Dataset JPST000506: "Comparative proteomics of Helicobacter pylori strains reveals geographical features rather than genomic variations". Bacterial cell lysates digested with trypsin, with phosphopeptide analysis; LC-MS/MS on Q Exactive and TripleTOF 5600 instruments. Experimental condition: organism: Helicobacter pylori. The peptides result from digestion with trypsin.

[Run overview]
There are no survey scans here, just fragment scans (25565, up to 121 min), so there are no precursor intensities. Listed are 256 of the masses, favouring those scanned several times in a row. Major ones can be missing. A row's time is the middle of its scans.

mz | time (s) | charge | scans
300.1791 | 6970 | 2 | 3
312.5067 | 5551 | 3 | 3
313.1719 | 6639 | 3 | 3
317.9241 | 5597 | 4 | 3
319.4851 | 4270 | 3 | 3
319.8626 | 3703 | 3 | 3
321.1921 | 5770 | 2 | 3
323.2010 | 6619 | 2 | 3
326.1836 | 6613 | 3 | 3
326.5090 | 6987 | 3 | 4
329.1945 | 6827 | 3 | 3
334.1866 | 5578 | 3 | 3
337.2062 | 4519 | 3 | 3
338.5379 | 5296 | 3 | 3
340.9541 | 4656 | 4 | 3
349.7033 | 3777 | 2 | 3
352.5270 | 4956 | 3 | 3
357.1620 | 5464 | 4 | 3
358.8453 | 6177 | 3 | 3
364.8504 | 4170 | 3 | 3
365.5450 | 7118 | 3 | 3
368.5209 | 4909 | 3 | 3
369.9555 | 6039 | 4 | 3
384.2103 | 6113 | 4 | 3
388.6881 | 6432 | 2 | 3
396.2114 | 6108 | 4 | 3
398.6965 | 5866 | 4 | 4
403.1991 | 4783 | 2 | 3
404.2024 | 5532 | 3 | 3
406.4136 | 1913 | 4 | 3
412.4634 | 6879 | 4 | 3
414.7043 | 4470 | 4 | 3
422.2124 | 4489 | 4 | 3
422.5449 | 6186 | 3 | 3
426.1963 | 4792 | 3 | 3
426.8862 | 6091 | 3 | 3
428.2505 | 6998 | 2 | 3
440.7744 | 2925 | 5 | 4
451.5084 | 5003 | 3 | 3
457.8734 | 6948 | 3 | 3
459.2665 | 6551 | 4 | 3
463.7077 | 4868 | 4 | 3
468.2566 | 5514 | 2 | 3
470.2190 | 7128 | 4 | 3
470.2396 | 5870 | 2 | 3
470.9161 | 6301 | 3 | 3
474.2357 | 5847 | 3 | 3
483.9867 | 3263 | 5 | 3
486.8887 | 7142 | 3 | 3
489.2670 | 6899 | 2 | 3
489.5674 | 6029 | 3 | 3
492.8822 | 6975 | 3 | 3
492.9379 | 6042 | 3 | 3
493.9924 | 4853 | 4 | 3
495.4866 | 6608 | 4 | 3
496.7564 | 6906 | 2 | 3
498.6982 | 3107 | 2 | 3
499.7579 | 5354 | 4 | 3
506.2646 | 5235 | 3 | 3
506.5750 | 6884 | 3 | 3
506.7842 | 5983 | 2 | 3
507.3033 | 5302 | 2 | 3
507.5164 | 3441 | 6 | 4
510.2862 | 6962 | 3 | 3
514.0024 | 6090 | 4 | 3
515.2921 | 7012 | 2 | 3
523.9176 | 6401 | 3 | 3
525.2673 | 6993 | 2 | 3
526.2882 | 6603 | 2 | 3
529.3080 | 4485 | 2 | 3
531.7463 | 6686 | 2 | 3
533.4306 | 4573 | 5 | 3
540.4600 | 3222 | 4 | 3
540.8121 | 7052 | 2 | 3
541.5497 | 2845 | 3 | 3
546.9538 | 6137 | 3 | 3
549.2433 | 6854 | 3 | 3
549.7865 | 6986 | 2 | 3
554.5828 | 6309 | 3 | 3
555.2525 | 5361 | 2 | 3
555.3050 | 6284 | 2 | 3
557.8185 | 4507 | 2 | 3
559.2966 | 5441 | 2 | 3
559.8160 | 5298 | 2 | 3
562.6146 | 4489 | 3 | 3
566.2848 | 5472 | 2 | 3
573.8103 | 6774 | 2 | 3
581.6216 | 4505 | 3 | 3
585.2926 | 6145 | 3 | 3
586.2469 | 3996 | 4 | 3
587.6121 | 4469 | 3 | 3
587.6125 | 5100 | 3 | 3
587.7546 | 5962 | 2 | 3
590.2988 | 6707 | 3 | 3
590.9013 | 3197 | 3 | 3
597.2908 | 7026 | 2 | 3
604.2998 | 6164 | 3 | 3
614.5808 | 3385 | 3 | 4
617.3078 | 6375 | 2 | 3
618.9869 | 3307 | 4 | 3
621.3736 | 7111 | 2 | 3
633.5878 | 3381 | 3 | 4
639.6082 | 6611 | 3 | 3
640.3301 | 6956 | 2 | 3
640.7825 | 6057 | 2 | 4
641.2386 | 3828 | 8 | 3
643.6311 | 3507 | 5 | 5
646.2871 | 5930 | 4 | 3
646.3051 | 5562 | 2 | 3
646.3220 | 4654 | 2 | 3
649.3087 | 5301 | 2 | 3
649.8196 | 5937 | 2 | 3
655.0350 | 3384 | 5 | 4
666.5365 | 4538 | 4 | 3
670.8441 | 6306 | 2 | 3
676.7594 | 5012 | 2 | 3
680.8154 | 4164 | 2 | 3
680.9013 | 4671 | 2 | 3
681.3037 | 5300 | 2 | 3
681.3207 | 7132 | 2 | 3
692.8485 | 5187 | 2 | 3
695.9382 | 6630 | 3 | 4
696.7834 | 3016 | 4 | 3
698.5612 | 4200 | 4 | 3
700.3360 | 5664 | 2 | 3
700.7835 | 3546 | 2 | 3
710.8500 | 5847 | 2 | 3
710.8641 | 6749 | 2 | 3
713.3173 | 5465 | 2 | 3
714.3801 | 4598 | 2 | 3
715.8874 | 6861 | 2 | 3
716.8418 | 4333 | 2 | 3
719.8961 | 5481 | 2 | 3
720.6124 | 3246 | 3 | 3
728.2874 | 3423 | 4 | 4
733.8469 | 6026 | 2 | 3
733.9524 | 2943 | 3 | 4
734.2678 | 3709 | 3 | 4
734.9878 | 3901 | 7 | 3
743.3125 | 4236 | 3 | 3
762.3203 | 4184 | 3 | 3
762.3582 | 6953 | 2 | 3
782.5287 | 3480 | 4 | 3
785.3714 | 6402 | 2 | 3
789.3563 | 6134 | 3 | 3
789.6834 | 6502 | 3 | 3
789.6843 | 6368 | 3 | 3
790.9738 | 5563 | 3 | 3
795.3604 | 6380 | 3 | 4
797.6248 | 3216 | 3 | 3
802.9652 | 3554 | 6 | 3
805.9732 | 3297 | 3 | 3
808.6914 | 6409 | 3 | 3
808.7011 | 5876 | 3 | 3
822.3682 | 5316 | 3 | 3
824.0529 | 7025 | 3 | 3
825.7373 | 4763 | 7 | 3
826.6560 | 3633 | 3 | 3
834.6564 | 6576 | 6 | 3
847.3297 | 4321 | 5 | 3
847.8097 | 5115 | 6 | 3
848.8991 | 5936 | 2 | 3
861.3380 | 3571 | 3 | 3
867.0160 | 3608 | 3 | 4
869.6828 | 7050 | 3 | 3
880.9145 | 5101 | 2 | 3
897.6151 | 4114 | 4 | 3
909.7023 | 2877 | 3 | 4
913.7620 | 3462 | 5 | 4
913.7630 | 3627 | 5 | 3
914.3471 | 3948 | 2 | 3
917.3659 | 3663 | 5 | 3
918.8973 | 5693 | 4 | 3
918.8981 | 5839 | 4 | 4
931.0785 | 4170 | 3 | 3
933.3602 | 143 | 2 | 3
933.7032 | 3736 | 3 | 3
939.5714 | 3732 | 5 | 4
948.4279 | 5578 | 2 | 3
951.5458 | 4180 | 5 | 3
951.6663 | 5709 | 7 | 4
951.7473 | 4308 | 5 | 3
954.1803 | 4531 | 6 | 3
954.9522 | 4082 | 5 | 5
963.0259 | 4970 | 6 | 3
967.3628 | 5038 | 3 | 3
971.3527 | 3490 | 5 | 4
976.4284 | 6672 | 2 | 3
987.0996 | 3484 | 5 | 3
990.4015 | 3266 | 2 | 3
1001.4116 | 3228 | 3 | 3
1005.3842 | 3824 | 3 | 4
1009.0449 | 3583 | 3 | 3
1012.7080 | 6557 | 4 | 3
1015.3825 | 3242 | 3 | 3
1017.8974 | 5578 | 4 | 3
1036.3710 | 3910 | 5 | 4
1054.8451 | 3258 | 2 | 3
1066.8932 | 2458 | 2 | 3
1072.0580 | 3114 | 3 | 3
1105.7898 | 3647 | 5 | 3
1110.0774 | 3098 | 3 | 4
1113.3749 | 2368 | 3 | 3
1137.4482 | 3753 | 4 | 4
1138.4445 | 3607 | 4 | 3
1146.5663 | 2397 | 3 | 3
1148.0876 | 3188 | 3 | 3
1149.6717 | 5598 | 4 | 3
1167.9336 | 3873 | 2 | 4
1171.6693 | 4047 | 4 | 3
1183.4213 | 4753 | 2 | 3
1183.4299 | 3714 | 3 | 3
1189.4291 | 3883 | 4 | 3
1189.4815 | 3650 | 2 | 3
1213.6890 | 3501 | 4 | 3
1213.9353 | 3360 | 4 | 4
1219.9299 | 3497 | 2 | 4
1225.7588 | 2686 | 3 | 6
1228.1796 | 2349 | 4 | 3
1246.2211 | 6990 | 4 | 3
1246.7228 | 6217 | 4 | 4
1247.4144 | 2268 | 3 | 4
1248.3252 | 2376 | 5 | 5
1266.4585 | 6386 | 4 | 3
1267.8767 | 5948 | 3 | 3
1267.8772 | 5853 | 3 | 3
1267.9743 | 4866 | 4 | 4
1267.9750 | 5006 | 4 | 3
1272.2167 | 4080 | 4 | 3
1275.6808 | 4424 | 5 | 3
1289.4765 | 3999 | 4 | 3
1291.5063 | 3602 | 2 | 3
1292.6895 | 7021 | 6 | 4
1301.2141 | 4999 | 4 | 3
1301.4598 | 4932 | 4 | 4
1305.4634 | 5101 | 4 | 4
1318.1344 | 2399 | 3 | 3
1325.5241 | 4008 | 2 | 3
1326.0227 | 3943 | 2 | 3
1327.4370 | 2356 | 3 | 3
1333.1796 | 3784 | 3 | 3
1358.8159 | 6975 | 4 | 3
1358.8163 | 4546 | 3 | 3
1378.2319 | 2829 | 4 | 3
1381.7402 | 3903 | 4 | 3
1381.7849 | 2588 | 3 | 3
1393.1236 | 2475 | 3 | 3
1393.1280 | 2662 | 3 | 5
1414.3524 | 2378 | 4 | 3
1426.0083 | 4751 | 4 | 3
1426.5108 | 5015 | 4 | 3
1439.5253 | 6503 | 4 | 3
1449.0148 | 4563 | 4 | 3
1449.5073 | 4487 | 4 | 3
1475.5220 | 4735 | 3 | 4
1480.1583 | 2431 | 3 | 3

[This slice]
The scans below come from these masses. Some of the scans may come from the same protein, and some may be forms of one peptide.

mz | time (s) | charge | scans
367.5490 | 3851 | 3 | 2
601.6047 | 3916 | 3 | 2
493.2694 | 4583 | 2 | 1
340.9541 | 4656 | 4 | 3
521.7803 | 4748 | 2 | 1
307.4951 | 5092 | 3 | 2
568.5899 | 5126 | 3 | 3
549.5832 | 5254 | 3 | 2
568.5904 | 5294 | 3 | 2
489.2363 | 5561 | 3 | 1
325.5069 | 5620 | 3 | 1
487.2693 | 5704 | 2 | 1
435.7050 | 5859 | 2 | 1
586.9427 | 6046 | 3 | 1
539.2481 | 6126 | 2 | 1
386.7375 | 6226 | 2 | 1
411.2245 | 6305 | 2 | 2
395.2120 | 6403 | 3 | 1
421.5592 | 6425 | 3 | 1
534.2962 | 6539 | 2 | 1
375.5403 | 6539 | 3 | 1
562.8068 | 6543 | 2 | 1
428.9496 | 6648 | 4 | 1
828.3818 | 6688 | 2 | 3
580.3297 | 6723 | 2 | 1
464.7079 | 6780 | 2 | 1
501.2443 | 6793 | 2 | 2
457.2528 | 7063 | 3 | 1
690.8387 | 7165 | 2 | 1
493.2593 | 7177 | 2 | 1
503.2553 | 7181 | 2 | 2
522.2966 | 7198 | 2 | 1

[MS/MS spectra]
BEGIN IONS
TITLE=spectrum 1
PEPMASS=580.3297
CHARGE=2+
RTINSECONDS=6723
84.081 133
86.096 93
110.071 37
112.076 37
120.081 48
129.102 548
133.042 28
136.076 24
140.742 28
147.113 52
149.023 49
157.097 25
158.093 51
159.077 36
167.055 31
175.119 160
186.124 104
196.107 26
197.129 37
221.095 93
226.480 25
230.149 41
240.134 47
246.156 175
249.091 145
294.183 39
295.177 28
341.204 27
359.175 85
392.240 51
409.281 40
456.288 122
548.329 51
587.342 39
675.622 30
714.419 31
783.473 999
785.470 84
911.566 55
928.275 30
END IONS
Marked peaks:
y1 175.12
y2 246.16
y5++ 294.18
y7 783.47
y7++ 392.24
y8 911.57
y8++ 456.29
b2 249.09
y1-NH3 158.09
b3-H2O 359.18
a2 221.10
precursor-CH4SO++ 548.33
int PV 197.13
int TK 230.15
int PVVI 409.28
Imm-K-NH3 84.08
Imm-L/I 86.10
Best candidate: M(ox)TKPVVIEAR (99%)
From: SPOR domain-containing protein (F7218_00255, A0A7K1NY59)

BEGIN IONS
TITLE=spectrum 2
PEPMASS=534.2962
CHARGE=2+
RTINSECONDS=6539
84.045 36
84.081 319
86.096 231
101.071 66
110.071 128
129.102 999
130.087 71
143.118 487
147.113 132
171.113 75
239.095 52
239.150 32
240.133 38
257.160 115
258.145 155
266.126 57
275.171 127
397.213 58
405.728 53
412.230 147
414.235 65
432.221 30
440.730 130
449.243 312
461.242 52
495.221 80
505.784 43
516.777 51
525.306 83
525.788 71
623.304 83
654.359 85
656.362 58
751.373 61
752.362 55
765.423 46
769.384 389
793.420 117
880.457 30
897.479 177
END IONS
Marked peaks:
y1 147.11
y2 275.17
y3 412.23
y5 654.36
y6 769.38
y7 897.48
y7++ 449.24
y8++ 505.78
b2 171.11
b4 414.24
b6 656.36
b7 793.42
b7++ 397.21
b8++ 461.24
y1-H2O 129.10
y1-NH3 130.09
y2-H2O 257.16
y2-NH3 258.15
y6-H2O 751.37
y6-NH3 752.36
y7-NH3 880.46
y7-NH3++ 440.73
a2 143.12
a7 765.42
precursor-NH3++ 525.79
int HQ 266.13
int DELH 495.22
Imm-E-H2O 84.05
Imm-K-NH3 84.08
Imm-L/I 86.10
Imm-Q 101.07
Imm-H 110.07
Best candidate: GLKDELHQK (99%)
From: Citrate synthase (F7218_03340, A0A7K1NZP7)

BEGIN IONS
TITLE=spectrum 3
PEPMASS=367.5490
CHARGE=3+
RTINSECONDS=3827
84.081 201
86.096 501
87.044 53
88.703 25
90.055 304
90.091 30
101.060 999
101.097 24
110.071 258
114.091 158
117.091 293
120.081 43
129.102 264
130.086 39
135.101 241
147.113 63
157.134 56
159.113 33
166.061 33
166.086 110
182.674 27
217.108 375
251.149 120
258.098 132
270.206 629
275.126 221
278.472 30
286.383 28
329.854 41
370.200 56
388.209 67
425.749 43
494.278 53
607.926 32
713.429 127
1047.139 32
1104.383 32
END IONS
Marked peaks:
y1 147.11
y6 713.43
y7++ 425.75
y8++ 494.28
y8+++ 329.85
b2 251.15
b3 388.21
y1-H2O 129.10
y1-NH3 130.09
b3-H2O 370.20
Imm-K-NH3 84.08
Imm-L/I 86.10
Imm-H 110.07
Best candidate: IHHPNLNKK (98%)
From: ABC transporter ATP-binding protein (HG562_01770, A0AAE7TS30)

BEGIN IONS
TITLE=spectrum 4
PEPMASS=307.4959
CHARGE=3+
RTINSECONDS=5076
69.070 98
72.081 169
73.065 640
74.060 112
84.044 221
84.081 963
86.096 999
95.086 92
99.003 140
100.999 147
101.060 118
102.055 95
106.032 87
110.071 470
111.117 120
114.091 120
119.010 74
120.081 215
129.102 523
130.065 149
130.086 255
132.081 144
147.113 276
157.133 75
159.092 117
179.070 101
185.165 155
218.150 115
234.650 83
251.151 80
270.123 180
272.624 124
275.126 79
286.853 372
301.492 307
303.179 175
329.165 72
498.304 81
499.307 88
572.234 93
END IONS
Marked peaks:
y1 147.11
y1++ 74.06
y2 218.15
y4++ 234.65
y5++ 303.18
y1-H2O 129.10
y1-NH3 130.09
b4-H2O 572.23
a1 102.06
precursor-H2O+++ 301.49
Imm-E-H2O 84.04
Imm-K-NH3 84.08
Imm-L/I 86.10
Imm-H 110.07
Imm-W 159.09
Best candidate: EWHHLAK (95%)
From: ABC transporter ATP-binding protein (HK440_02120, A0AAE7ANM6)

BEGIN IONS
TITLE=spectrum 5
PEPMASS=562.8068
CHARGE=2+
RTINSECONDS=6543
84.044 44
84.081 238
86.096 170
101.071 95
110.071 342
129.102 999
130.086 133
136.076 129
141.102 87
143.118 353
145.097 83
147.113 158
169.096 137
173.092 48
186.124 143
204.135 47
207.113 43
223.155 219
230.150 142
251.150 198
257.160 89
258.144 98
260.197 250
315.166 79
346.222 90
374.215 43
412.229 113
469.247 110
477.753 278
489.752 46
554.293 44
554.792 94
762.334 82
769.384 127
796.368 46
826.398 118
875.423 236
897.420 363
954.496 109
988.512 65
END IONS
Marked peaks:
y1 147.11
y3 412.23
y6 769.38
y7 954.50
y7++ 477.75
b8++ 489.75
y1-H2O 129.10
y1-NH3 130.09
y2-H2O 257.16
y2-NH3 258.14
a2 143.12
precursor-NH3++ 554.29
Imm-E-H2O 84.04
Imm-K-NH3 84.08
Imm-L/I 86.10
Imm-Q 101.07
Imm-H 110.07
Best candidate: GLK(cam)DELHQK (45%); else GLKDELH(cam)QK (15%); else GLKDE(cam)LHQK (10%); else GLKD(cam)ELHQK (5%)
The doubt is over which residue is modified.
From: Citrate synthase (F7218_03340, A0A7K1NZP7), if the peptide is right

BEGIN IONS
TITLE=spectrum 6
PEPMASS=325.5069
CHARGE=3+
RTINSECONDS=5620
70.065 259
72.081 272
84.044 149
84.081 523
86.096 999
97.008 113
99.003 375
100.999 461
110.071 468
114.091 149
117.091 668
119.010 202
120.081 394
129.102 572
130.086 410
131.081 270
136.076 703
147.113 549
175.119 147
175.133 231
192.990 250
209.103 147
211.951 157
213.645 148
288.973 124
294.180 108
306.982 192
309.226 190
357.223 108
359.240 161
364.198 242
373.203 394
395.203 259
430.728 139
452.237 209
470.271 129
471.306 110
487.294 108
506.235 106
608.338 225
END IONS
Marked peaks:
y1 147.11
y2 294.18
y5 608.34
y6++ 373.20
y8++ 452.24
y1-H2O 129.10
y1-NH3 130.09
y6-H2O++ 364.20
a2 131.08
Imm-V 72.08
Imm-K-NH3 84.08
Imm-H 110.07
Imm-F 120.08
Best candidate: ASAHTVNFK (99%)
From: Vacuolating cytotoxin autotransporter (vacA, A0A286P1C3)

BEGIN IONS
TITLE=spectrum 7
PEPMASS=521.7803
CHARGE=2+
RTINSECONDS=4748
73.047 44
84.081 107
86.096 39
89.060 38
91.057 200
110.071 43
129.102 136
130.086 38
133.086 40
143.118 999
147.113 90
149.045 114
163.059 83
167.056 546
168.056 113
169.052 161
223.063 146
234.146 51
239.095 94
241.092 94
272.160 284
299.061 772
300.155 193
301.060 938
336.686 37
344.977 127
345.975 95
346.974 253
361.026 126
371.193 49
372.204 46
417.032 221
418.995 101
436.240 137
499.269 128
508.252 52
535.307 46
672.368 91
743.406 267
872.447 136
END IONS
Marked peaks:
y1 147.11
y2 234.15
y4 436.24
y5 535.31
y6 672.37
y6++ 336.69
y7 743.41
y7++ 372.20
y8 872.45
b2 300.16
b3 371.19
b4 508.25
y1-H2O 129.10
y1-NH3 130.09
a1 143.12
a2 272.16
Imm-K-NH3 84.08
Imm-L/I 86.10
Imm-H 110.07
Best candidate: (cam)-LEAHVTTSK (85%)
From: HopQ (hopQ, Q3KRX1)

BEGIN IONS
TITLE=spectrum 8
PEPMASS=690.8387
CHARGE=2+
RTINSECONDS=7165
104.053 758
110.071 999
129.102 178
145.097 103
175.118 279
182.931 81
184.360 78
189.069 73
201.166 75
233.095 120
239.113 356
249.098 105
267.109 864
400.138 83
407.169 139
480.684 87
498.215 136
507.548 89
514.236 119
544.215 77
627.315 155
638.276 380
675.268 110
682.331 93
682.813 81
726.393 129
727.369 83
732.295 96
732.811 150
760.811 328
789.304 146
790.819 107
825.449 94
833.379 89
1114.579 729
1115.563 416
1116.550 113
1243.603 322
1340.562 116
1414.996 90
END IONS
Marked peaks:
y1 175.12
y4 514.24
y5 627.32
y6 726.39
y7 825.45
y10 1114.58
y11 1243.60
b2 267.11
b2-H2O 249.10
b4-H2O 407.17
a2 239.11
precursor-NH3++ 682.33
int TM 233.10
Imm-M 104.05
Imm-H 110.07
Best candidate: HEGTMVVISHDR (99%)
From: Probable ATP-binding protein YbiT (B0X41_02660, A0AB36KGP9)

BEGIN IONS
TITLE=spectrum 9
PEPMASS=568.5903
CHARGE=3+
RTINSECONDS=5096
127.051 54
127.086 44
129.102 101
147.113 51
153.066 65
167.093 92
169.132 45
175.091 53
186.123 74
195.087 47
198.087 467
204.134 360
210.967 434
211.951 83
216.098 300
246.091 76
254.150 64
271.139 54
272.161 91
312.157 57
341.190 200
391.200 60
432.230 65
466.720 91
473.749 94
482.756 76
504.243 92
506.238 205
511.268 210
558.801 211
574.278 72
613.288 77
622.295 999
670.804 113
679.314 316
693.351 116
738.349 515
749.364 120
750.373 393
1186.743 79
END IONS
Marked peaks:
y1 147.11
y2 204.13
y3++ 167.09
y6 504.24
y8 738.35
y9++ 466.72
y12++ 622.30
y13++ 679.31
b3 216.10
y1-H2O 129.10
y2-H2O 186.12
y12-H2O++ 613.29
y13-NH3++ 670.80
b2-H2O 127.05
b3-H2O 198.09
int HG 195.09
int MN 246.09
int PVD 312.16
int PVDH(cam) 506.24
Best candidate: GSAMNPVDH(cam)PHGGGEGK (70%)
From: Large ribosomal subunit protein uL2 (rplB, P56030), if the peptide is right

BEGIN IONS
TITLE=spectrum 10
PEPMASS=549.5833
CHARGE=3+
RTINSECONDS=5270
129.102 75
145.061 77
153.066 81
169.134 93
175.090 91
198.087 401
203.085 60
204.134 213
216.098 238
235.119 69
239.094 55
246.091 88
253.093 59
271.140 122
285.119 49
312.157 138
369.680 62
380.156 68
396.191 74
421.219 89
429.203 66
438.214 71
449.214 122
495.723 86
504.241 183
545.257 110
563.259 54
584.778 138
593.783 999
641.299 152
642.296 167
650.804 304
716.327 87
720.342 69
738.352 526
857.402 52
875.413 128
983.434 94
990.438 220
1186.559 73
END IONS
Marked peaks:
y2 204.13
y6 504.24
y7 641.30
y8 738.35
y8++ 369.68
y9 875.41
y9++ 438.21
y10 990.44
y10++ 495.72
y11++ 545.26
y12 1186.56
y12++ 593.78
y13++ 650.80
y14++ 716.33
b2 145.06
b3 216.10
y1-H2O 129.10
y8-H2O 720.34
y9-H2O 857.40
y12-H2O++ 584.78
y13-NH3++ 642.30
b3-H2O 198.09
int AM-CO 175.09
int AM 203.09
int HP 235.12
int MN 246.09
int DH 253.09
int PVD 312.16
int PVDH 449.21
Best candidate: GSAMNPVDHPHGGGEGK (99%)
From: Large ribosomal subunit protein uL2 (rplB, P56030)

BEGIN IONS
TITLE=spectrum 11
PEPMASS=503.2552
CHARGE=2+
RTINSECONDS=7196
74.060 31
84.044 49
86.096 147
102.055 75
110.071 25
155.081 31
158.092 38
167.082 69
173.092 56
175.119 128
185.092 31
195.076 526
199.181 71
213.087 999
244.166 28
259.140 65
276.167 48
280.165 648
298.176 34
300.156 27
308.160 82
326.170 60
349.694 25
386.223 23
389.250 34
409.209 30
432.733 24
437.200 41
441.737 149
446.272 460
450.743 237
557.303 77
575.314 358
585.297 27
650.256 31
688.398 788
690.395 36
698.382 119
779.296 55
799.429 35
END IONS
Marked peaks:
y4 446.27
y5 575.31
y6 688.40
y5-H2O 557.30
y7-NH3 799.43
Imm-E-H2O 84.04
Imm-L/I 86.10
Imm-E 102.06
Best candidate: (ac)-M(ox)QLENGKK (45%)
From: Methyltransferase (AM496_02065, A0A0M9W7P1), if the peptide is right

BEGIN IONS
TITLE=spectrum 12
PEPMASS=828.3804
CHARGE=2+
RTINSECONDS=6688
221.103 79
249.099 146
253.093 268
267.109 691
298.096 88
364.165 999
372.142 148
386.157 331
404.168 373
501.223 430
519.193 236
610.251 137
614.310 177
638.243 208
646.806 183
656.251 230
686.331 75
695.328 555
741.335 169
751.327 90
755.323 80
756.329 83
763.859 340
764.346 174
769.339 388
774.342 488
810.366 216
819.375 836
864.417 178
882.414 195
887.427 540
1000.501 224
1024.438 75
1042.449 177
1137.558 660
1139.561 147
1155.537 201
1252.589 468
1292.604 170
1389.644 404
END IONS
Marked peaks:
y3 364.17
y4 501.22
y5 614.31
y6 774.34
y7 887.43
y8 1000.50
y9 1137.56
y10 1252.59
y11 1389.64
y11++ 695.33
y12++ 763.86
b2 267.11
b3 404.17
b4 519.19
b5 656.25
b6 769.34
b7 882.41
b8 1042.45
b9 1155.54
b10 1292.60
b10++ 646.81
b12++ 755.32
y11-H2O++ 686.33
b2-H2O 249.10
b3-H2O 386.16
b5-H2O 638.24
b6-H2O 751.33
b7-H2O 864.42
b8-H2O 1024.44
precursor-H2O++ 819.38
int HD 253.09
int HC(cam) 298.10
Best candidate: EHHDHIIC(cam)LHC(cam)GK (99%)
From: Ferric uptake regulation protein (fur, O25671)

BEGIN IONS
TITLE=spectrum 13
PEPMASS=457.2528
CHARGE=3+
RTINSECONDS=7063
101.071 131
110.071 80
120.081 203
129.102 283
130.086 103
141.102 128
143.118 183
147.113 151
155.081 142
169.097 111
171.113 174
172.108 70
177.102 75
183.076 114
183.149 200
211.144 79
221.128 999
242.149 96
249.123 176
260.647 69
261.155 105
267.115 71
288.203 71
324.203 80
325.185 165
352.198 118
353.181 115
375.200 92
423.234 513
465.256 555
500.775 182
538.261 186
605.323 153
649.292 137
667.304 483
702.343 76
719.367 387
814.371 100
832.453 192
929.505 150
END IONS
Marked peaks:
y1 147.11
y5 605.32
y6 719.37
y7 832.45
y8 929.51
y8++ 465.26
y9++ 500.78
y1-H2O 129.10
y1-NH3 130.09
y6-NH3 702.34
b2-NH3 183.08
b4-H2O 352.20
b4-NH3 353.18
b5-H2O 423.23
a1 101.07
a2 172.11
int AP-CO 141.10
int GL-CO 143.12
int AP 169.10
int GL 171.11
int PL-CO 183.15
int PL 211.14
int AGL 242.15
int PLN 325.19
Best candidate: QAGLAPLNSK(cam)GEK (40%); else QAGLAPLNSKGE(cam)K (30%)
The doubt is over which residue is modified.
From: HopQ (hopQ, Q3KRX1), if the peptide is right

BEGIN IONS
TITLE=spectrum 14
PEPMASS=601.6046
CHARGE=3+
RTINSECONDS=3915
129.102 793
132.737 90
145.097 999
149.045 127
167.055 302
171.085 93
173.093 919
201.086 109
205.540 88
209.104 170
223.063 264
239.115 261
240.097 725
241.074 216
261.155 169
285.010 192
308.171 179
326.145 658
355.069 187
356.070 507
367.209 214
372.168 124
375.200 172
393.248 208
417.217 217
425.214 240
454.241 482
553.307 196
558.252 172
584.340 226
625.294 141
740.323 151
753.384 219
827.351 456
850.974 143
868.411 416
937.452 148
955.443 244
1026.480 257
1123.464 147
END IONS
Marked peaks: nothing assigned
Best candidate: unknown

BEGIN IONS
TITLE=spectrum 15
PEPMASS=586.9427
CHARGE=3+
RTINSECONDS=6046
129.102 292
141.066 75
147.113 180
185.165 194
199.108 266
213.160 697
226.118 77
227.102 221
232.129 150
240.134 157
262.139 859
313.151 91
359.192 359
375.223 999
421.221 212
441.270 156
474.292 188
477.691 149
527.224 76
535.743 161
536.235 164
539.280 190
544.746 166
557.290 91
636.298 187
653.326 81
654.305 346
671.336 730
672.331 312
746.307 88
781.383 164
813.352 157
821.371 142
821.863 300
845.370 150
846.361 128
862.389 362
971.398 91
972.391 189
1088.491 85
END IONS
Marked peaks:
y2 232.13
y8 862.39
y10 1088.49
y10++ 544.75
b3 359.19
b5 557.29
b6 671.34
b15++ 821.37
y8-NH3 845.37
y10-H2O++ 535.74
y10-NH3++ 536.24
b2-H2O 240.13
b5-H2O 539.28
b6-H2O 653.33
b6-NH3 654.31
int PTN 313.15
Best candidate: KETPTNPESNKGDENV (90%)
From: a variant or close relative of NADH-quinone oxidoreductase subunit I (nuoI, Q9ZJV9)

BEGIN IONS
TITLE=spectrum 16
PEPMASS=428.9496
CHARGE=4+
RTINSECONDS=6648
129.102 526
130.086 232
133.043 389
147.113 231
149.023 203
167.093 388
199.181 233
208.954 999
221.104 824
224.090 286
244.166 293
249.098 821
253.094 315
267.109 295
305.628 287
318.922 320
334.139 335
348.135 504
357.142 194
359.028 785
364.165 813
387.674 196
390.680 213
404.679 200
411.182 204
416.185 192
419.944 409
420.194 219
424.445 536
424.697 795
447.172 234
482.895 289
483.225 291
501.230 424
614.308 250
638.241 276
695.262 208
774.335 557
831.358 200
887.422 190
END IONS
Marked peaks:
y1 147.11
y3 364.17
y4 501.23
y5 614.31
y6 774.34
y6++ 387.67
y7 887.42
y11+++ 482.90
b2 267.11
b5++ 357.14
y1-H2O 129.10
y1-NH3 130.09
b2-H2O 249.10
b5-H2O 695.26
b5-H2O++ 348.14
b6-H2O++ 404.68
precursor-H2O++++ 424.45
precursor-NH3++++ 424.70
int HD 253.09
int C(cam)LH 411.18
int HDH(cam) 447.17
Imm-C(cam) 133.04
y11+++ 13C 483.23
Best candidate: EHHDH(cam)IIC(cam)LHC(cam)GK (35%); else EHH(cam)DHIIC(cam)LHC(cam)GK (35%); else EHHD(cam)HIIC(cam)LHC(cam)GK (5%)
The doubt is over which residue is modified.
From: Ferric uptake regulation protein (fur, O25671), if the peptide is right

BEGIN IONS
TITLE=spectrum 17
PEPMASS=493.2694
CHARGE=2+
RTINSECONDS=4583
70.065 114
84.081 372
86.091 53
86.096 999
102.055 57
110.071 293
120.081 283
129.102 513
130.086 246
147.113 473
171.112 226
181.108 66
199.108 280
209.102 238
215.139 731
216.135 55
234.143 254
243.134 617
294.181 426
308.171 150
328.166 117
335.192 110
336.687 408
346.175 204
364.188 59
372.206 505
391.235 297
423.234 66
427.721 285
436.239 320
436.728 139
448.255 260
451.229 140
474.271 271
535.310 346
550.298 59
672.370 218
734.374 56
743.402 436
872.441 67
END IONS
Relative to scan 7, the neutral mass is about 57.02 Da lighter. The peaks in common include that scan's y2, y4, y5, y6, y6++, y7, y7++ and y8. Shifted by that mass: that scan's b2 to 243.13, b4 to 451.23.
Marked peaks:
y1 147.11
y2 234.14
y3 335.19
y4 436.24
y5 535.31
y6 672.37
y6++ 336.69
y7 743.40
y7++ 372.21
y8 872.44
y8++ 436.73
b2 243.13
b4 451.23
b5 550.30
y1-H2O 129.10
y1-NH3 130.09
y2-H2O 216.14
y8-H2O++ 427.72
b7-H2O 734.37
a2 215.14
a4 423.23
int AH-CO 181.11
int AH 209.10
int AHV 308.17
Imm-K-NH3 84.08
Imm-L/I 86.10
Imm-E 102.06
Imm-H 110.07
Best candidate: LEAHVTTSK (99%)
From: HopQ (hopQ, Q3KRX1)

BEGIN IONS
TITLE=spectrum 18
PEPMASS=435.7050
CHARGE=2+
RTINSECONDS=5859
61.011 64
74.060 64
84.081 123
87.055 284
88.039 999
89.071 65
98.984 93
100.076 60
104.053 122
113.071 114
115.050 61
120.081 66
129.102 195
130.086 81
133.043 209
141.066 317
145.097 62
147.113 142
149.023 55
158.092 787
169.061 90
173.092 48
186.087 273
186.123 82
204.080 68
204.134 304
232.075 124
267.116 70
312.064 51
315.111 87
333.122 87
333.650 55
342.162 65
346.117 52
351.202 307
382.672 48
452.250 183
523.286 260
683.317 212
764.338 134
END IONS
Marked peaks:
y1 147.11
y2 204.13
y3 351.20
y4 452.25
y5 523.29
y6 683.32
y6++ 342.16
b2 186.09
b3 346.12
y1-H2O 129.10
y1-NH3 130.09
y2-H2O 186.12
y6-NH3++ 333.65
b2-NH3 169.06
a1 87.06
a2 158.09
int AT-CO 145.10
int AT 173.09
int AC(cam)-CO 204.08
int AC(cam) 232.08
int C(cam)AT-H2O 315.11
int C(cam)AT 333.12
Imm-T 74.06
Imm-K-NH3 84.08
Imm-F 120.08
Imm-C(cam) 133.04
Best candidate: NAC(cam)ATFGK at M+2 (99%)
From: a variant or close relative of HopQ (hopQ, Q3KRX1)

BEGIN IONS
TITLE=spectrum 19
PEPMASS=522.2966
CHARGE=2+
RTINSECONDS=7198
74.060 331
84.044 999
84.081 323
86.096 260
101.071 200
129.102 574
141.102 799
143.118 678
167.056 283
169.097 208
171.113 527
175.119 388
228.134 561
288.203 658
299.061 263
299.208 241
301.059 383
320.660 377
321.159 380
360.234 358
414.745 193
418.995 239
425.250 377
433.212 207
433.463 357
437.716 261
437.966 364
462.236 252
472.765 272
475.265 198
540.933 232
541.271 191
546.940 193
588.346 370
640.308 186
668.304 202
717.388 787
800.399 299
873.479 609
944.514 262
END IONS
Marked peaks:
y2 360.23
y3 475.27
y4 588.35
y5 717.39
y7 873.48
y8 944.51
y8++ 472.77
b2 171.11
b3 228.13
a2 143.12
Imm-E-H2O 84.04
Imm-L/I 86.10
Best candidate: VAGVELDRK(cam) (20%); else VAGVELD(cam)RK (20%)
The doubt is over which residue is modified.
From: Large ribosomal subunit protein bL20 (rplT, A0A0L0Q7E5), if the peptide is right

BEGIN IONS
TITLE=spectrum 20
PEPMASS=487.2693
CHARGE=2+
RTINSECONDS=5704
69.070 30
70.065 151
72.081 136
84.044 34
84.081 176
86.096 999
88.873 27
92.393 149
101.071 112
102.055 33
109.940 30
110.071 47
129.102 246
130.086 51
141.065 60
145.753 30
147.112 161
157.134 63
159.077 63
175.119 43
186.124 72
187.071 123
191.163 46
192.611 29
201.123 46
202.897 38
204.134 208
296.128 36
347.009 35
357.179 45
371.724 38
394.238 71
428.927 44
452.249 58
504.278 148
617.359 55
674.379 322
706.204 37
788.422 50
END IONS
Marked peaks:
y1 147.11
y2 204.13
y4 504.28
y5 617.36
y6 674.38
y7++ 394.24
b2 187.07
b4 357.18
y1-H2O 129.10
y1-NH3 130.09
y2-H2O 186.12
b5-H2O 452.25
a2 159.08
Imm-K-NH3 84.08
Imm-L/I 86.10
Best candidate: ADIGIK(cam)DGK (50%); else ADIGIKD(cam)GK (25%)
The doubt is over which residue is modified.
From: Urease subunit beta (ureB, P69996), if the peptide is right

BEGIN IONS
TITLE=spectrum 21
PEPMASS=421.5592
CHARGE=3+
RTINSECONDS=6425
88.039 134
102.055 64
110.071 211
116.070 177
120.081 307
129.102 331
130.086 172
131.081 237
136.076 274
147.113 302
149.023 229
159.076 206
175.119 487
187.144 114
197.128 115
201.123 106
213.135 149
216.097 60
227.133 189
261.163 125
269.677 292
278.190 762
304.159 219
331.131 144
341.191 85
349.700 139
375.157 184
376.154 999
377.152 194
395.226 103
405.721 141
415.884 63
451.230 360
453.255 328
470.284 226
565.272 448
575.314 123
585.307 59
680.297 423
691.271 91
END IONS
Marked peaks:
y1 175.12
y2 304.16
y3 451.23
y4 565.27
y5 680.30
b4 470.28
b6++ 349.70
b4-NH3 453.26
b4-NH3++ 227.13
b6-NH3++ 341.19
precursor-NH3+++ 415.88
Imm-D 88.04
Imm-E 102.06
Imm-F 120.08
Best candidate: KRGQIDNFER (95%)
From: type II site-specific deoxyribonuclease (AM496_07385, A0ABD4B4E4)

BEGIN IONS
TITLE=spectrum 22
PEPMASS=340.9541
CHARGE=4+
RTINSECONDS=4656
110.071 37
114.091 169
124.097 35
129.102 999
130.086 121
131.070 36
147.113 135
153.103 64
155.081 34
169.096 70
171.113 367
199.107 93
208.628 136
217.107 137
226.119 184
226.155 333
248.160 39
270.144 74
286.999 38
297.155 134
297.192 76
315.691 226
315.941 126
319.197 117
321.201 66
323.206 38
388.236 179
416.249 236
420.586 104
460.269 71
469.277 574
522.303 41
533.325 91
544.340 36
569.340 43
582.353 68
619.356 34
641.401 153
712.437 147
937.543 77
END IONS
Marked peaks:
y1 147.11
y2 248.16
y3 319.20
y4 416.25
y4++ 208.63
y5 544.34
y6 641.40
y6++ 321.20
y7 712.44
y9 937.54
y9++ 469.28
y10++ 533.33
y11+++ 388.24
y12+++ 420.59
y12++++ 315.69
b2 199.11
y1-H2O 129.10
y1-NH3 130.09
y9-H2O++ 460.27
a2 171.11
int AP 169.10
int PQ 226.12
int PK 226.16
int PAT 270.14
int PQA 297.16
int APK 297.19
int PPK 323.21
int PKPQA 522.30
int PPKPQA 619.36
y12++++ 13C 315.94
Best candidate: TPPKPQAPKPATK (90%); else TPPKPQAPKPTAK (10%)
More than one sequence is compatible with the scan.
From: a variant or close relative of Iron-sulfur cluster carrier protein (mrp, O24999)

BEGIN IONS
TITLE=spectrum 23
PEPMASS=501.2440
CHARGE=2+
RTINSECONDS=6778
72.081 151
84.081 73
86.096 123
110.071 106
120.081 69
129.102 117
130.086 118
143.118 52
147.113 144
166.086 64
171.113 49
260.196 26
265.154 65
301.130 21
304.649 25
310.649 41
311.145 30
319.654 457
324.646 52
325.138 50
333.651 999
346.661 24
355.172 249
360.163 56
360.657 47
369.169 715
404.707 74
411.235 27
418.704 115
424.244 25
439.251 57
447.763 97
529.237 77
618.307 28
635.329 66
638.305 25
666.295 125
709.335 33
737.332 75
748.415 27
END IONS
Marked peaks:
y1 166.09
y2 265.15
b4 529.24
b5 666.30
b5++ 333.65
b6 737.33
b6++ 369.17
b7++ 418.70
b5-H2O++ 324.65
b5-NH3++ 325.14
b6-H2O++ 360.16
b6-NH3++ 360.66
a5 638.31
a6 709.34
int AV-CO 143.12
int AV 171.11
Imm-V 72.08
Imm-H 110.07
Imm-F 120.08
Best candidate: ERENHAVF (85%)
From: tRNA (N(6)-L-threonylcarbamoyladenosine(37)-C(2))-methylthiotransferase MtaB (BIZ48_00835, A0A1Q9JB80) (or a close relative)

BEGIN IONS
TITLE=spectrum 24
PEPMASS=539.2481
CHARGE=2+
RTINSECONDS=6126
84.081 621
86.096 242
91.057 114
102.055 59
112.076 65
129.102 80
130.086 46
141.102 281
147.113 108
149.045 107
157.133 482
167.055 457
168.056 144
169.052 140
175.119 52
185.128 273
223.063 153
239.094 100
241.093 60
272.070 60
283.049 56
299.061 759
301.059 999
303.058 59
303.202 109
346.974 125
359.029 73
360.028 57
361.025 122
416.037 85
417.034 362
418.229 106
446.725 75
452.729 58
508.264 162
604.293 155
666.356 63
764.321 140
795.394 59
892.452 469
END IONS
Marked peaks:
y1 147.11
y3 303.20
y4 418.23
y6 604.29
y7 764.32
b2 185.13
y1-H2O 129.10
y1-NH3 130.09
a2 157.13
Imm-K-NH3 84.08
Imm-L/I 86.10
Imm-E 102.06
Best candidate: ALEC(cam)GEN(deam)GVK (99%)
From: Succinyl-diaminopimelate desuccinylase (dapE, A0AAE7PE17)

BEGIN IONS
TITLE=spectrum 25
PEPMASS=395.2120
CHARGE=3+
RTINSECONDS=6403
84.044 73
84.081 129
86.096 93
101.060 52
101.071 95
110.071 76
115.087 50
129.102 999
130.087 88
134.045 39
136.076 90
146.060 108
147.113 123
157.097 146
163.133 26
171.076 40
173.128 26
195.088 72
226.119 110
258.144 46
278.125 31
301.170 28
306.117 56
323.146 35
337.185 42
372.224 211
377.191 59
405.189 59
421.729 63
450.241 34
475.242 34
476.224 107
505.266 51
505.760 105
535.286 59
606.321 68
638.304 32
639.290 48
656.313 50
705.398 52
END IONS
Marked peaks:
y1 147.11
y3 372.22
y4 535.29
y5 606.32
y6 705.40
y7++ 421.73
y8++ 450.24
b2 157.10
y1-NH3 130.09
y2-NH3 258.14
y9-NH3++ 505.76
a2 129.10
int GH 195.09
int PQ 226.12
int QGH 323.15
Imm-Q-NH3 84.04
Imm-K-NH3 84.08
Imm-Q 101.07
Imm-H 110.07
Imm-Y 136.08
Best candidate: GVQGHVAYPQK (99%)
From: a variant or close relative of Succinyl-diaminopimelate desuccinylase (dapE, A0AAE7PE17)

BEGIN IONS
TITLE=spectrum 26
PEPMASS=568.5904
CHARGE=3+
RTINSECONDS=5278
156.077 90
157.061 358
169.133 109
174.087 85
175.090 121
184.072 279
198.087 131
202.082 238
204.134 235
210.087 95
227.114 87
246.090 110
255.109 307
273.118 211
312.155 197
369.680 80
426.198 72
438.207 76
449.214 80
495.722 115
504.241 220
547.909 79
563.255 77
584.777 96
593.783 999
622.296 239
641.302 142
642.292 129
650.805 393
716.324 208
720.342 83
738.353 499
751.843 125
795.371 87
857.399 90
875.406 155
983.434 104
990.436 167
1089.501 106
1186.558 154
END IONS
Compared with scan 10, the neutral mass is about 57.02 Da heavier. The peaks in common include scan 10's y9, y9++, y10, y10++, y12, y12++, y13++ and y14++. Shifted by that mass: scan 10's b2 to 202.08, b3 to 273.12.
Marked peaks:
y2 204.13
y6 504.24
y7 641.30
y8 738.35
y8++ 369.68
y9 875.41
y9++ 438.21
y10 990.44
y10++ 495.72
y11 1089.50
y12 1186.56
y12++ 593.78
y13++ 650.81
y14++ 716.32
y15++ 751.84
b2 202.08
b3 273.12
y8-H2O 720.34
y9-H2O 857.40
y12-H2O++ 584.78
y13-NH3++ 642.29
b2-H2O 184.07
b3-H2O 255.11
a2 174.09
int MN 246.09
int PVD 312.16
int NPVD 426.20
int PVDH 449.21
Best candidate: (cam)-GSAMNPVDHPHGGGEGK (70%)
From: Large ribosomal subunit protein uL2 (rplB, P56030), if the peptide is right

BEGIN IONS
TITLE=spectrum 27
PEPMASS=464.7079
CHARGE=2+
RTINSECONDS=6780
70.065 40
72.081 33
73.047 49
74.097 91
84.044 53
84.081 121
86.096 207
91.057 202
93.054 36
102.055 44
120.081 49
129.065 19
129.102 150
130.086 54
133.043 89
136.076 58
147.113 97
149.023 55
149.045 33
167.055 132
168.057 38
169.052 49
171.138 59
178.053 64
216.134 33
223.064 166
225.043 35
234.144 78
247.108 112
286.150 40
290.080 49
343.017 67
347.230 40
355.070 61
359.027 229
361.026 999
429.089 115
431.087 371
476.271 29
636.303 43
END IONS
Marked peaks:
y1 147.11
y2 234.14
y3 347.23
y4 476.27
y5 636.30
y1-H2O 129.10
y1-NH3 130.09
y2-H2O 216.13
a1 102.06
Imm-E-H2O 84.04
Imm-K-NH3 84.08
Imm-L/I 86.10
Imm-C(cam) 133.04
Imm-Y 136.08
Best candidate: EYC(cam)ELSK (90%)
From: Methyltransferase (BB413_02815, A0A2A6XE98)

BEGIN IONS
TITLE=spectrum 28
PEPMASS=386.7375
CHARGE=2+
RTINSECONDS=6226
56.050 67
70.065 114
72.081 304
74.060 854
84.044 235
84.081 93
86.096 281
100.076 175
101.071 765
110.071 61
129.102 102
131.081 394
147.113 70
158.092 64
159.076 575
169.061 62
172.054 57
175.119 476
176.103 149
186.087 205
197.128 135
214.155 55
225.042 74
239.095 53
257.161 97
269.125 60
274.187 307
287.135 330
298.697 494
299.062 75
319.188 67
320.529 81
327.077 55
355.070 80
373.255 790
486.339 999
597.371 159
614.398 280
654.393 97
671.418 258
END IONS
Marked peaks:
y1 175.12
y2 274.19
y3 373.26
y4 486.34
y5 614.40
y6 671.42
b2 159.08
b3 287.14
y1-NH3 158.09
y2-NH3 257.16
y5-NH3 597.37
y6-NH3 654.39
b3-H2O 269.13
a1 74.06
a2 131.08
int GQ 186.09
Imm-V 72.08
Imm-Q-NH3 84.04
Imm-L/I 86.10
Imm-Q 101.07
Best candidate: TGQIVVR (98%)
From: GDP-mannose 4,6-dehydratase (gmd, A0A7K1NZT1)

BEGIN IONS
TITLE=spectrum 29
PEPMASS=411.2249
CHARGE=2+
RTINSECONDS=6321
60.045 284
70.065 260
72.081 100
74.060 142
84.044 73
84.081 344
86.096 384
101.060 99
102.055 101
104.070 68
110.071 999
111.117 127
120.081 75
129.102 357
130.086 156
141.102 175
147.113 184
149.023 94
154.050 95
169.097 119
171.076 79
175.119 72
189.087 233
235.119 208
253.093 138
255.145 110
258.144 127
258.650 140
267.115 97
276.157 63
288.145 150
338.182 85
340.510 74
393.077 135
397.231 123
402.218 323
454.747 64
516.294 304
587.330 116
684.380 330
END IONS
Marked peaks:
y1 175.12
y4 516.29
y4++ 258.65
y5 587.33
y6 684.38
b2 235.12
y2-NH3 255.15
b3-H2O 288.15
precursor-H2O++ 402.22
int PA-CO 141.10
int PA 169.10
Imm-P 70.07
Imm-H 110.07
Imm-F 120.08
Best candidate: HPAPFPR (95%)
From: Methyltransferase (BB413_02815, A0A2A6XE98)

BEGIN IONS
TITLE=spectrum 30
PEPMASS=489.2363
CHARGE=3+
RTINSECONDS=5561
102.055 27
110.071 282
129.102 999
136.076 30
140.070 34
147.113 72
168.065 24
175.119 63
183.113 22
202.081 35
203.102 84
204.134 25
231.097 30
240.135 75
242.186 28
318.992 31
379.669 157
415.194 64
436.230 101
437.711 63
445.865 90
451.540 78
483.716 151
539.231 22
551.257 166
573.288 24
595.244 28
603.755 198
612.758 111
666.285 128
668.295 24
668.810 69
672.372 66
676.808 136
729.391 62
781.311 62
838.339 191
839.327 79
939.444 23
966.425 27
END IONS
Marked peaks:
y1 175.12
y3 436.23
y4 551.26
y5 666.29
y6 781.31
y7 838.34
y8 966.43
y8++ 483.72
y10++ 612.76
y11++ 676.81
y11+++ 451.54
b2 242.19
y9-H2O++ 539.23
y10-H2O++ 603.76
y11-NH3++ 668.30
Imm-E 102.06
Best candidate: LKEEKGDN(deam)DNFR (99%)
From: Urease subunit beta (ureB, P69996)

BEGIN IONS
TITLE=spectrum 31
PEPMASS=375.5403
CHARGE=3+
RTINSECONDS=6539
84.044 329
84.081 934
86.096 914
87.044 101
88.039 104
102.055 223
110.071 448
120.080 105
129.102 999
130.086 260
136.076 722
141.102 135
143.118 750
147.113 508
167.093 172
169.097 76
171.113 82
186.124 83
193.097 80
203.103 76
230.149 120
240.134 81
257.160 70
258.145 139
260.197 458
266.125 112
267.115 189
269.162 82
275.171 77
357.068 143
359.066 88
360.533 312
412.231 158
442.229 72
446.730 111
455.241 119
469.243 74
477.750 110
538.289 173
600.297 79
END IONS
Marked peaks:
y1 147.11
y2 275.17
y3 412.23
y7++ 477.75
b2 171.11
b5 600.30
y1-H2O 129.10
y1-NH3 130.09
y2-H2O 257.16
y2-NH3 258.15
y7-NH3++ 469.24
a2 143.12
Imm-E-H2O 84.04
Imm-K-NH3 84.08
Imm-L/I 86.10
Imm-D 88.04
Imm-E 102.06
Imm-H 110.07
Best candidate: GLK(cam)DELHQK (30%); else GLKDE(cam)LHQK (25%); else GLKD(cam)ELHQK (15%)
The doubt is over which residue is modified.
From: Citrate synthase (F7218_03340, A0A7K1NZP7), if the peptide is right

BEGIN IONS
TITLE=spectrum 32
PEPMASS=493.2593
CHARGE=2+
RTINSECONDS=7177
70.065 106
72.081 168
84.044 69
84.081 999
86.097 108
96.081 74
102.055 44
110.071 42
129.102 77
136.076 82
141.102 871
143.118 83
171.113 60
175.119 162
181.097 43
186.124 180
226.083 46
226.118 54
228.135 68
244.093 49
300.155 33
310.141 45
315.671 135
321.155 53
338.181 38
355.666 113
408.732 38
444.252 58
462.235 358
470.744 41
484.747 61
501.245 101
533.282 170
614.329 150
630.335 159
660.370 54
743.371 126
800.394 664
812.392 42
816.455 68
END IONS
Marked peaks:
y1 175.12
y2 338.18
y3 501.25
y4 614.33
y5 743.37
y6 800.39
b1 186.12
y2-NH3 321.16
b2-NH3 226.12
precursor-NH3++ 484.75
int GEL 300.16
Imm-E-H2O 84.04
Imm-K-NH3 84.08
Imm-L/I 86.10
Imm-E 102.06
Imm-Y 136.08
Best candidate: (cam)-KGELYYR (65%); else K(cam)GELYYR (25%)
The doubt is over which residue is modified.
From: Citrate synthase (F7218_03340, A0A7K1NZP7)

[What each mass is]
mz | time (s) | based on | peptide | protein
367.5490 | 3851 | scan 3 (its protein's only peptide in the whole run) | IHHPNLNKK | ABC transporter ATP-binding protein (A0AAE7TS30) (rests on one peptide)
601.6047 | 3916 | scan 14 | unlabelled | -
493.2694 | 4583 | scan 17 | LEAHVTTSK | hopQ
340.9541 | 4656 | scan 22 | TPPKPQAPKPATK | a variant or close relative of mrp
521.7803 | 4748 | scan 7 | (cam)-LEAHVTTSK | hopQ
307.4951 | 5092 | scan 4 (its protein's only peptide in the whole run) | EWHHLAK | ABC transporter ATP-binding protein (A0AAE7ANM6) (rests on one peptide)
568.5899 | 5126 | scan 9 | GSAMNPVDH(cam)PHGGGEGK (uncertain) | rplB, if the peptide is right
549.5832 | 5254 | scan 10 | GSAMNPVDHPHGGGEGK | rplB
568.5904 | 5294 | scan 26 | (cam)-GSAMNPVDHPHGGGEGK (uncertain) | rplB, if the peptide is right
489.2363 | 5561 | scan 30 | LKEEKGDN(deam)DNFR | ureB
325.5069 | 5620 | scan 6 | ASAHTVNFK | vacA
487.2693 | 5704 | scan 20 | ADIGIK(cam)DGK (only a guess) | ureB, if the peptide is right
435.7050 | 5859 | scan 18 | NAC(cam)ATFGK at M+2 | a variant or close relative of hopQ
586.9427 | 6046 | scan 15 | KETPTNPESNKGDENV | a variant or close relative of nuoI
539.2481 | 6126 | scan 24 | ALEC(cam)GEN(deam)GVK | dapE
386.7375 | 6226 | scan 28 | TGQIVVR | gmd
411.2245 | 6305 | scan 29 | HPAPFPR | Methyltransferase (A0A2A6XE98)
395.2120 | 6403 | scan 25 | GVQGHVAYPQK | a variant or close relative of dapE
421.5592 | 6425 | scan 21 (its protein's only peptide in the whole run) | KRGQIDNFER | type II site-specific deoxyribonuclease (A0ABD4B4E4) (rests on one peptide)
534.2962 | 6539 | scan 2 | GLKDELHQK | Citrate synthase (A0A7K1NZP7)
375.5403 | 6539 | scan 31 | GLK(cam)DELHQK (only a guess) | Citrate synthase (A0A7K1NZP7), if the peptide is right
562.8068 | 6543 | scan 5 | GLK(cam)DELHQK (only a guess) | Citrate synthase (A0A7K1NZP7), if the peptide is right
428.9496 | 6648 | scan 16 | EHHDH(cam)IIC(cam)LHC(cam)GK (only a guess) | fur, if the peptide is right
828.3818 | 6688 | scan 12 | EHHDHIIC(cam)LHC(cam)GK | fur
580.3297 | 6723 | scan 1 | M(ox)TKPVVIEAR | SPOR domain-containing protein (A0A7K1NY59)
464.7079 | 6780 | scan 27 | EYC(cam)ELSK | Methyltransferase (A0A2A6XE98)
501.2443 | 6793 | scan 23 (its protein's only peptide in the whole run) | ERENHAVF | tRNA (N(6)-L-threonylcarbamoyladenosine(37)-C(2))-methylthiotransferase MtaB (A0A1Q9JB80) (or a close relative) (rests on one peptide)
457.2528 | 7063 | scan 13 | QAGLAPLNSK(cam)GEK (only a guess) | hopQ, if the peptide is right
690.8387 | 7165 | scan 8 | HEGTMVVISHDR | Probable ATP-binding protein YbiT (A0AB36KGP9)
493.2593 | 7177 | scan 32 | (cam)-KGELYYR (site uncertain) | Citrate synthase (A0A7K1NZP7)
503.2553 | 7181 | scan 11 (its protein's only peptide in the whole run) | (ac)-M(ox)QLENGKK (only a guess) | Methyltransferase (A0A0M9W7P1), if the peptide is right (rests on one peptide)
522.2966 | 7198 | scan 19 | VAGVELDRK(cam) (only a guess) | rplT, if the peptide is right

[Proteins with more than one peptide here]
- Scans 2 and 32: 2 peptides of Citrate synthase (F7218_03340, A0A7K1NZP7). These scans cover residues 63-69 and 329-337 of its 426 residues. Scans 5 and 31 may belong here too.
- Scans 7, 17 and 18: 2 peptides of HopQ (hopQ, Q3KRX1) or of its close relatives. Scan 13 may belong here too.
- Scans 24 and 25: 2 peptides of Succinyl-diaminopimelate desuccinylase (dapE, A0AAE7PE17) or of its close relatives.
- Scans 27 and 29: 2 peptides of Methyltransferase (BB413_02815, A0A2A6XE98). These scans cover residues 185-191 and 237-243 of its 253 residues.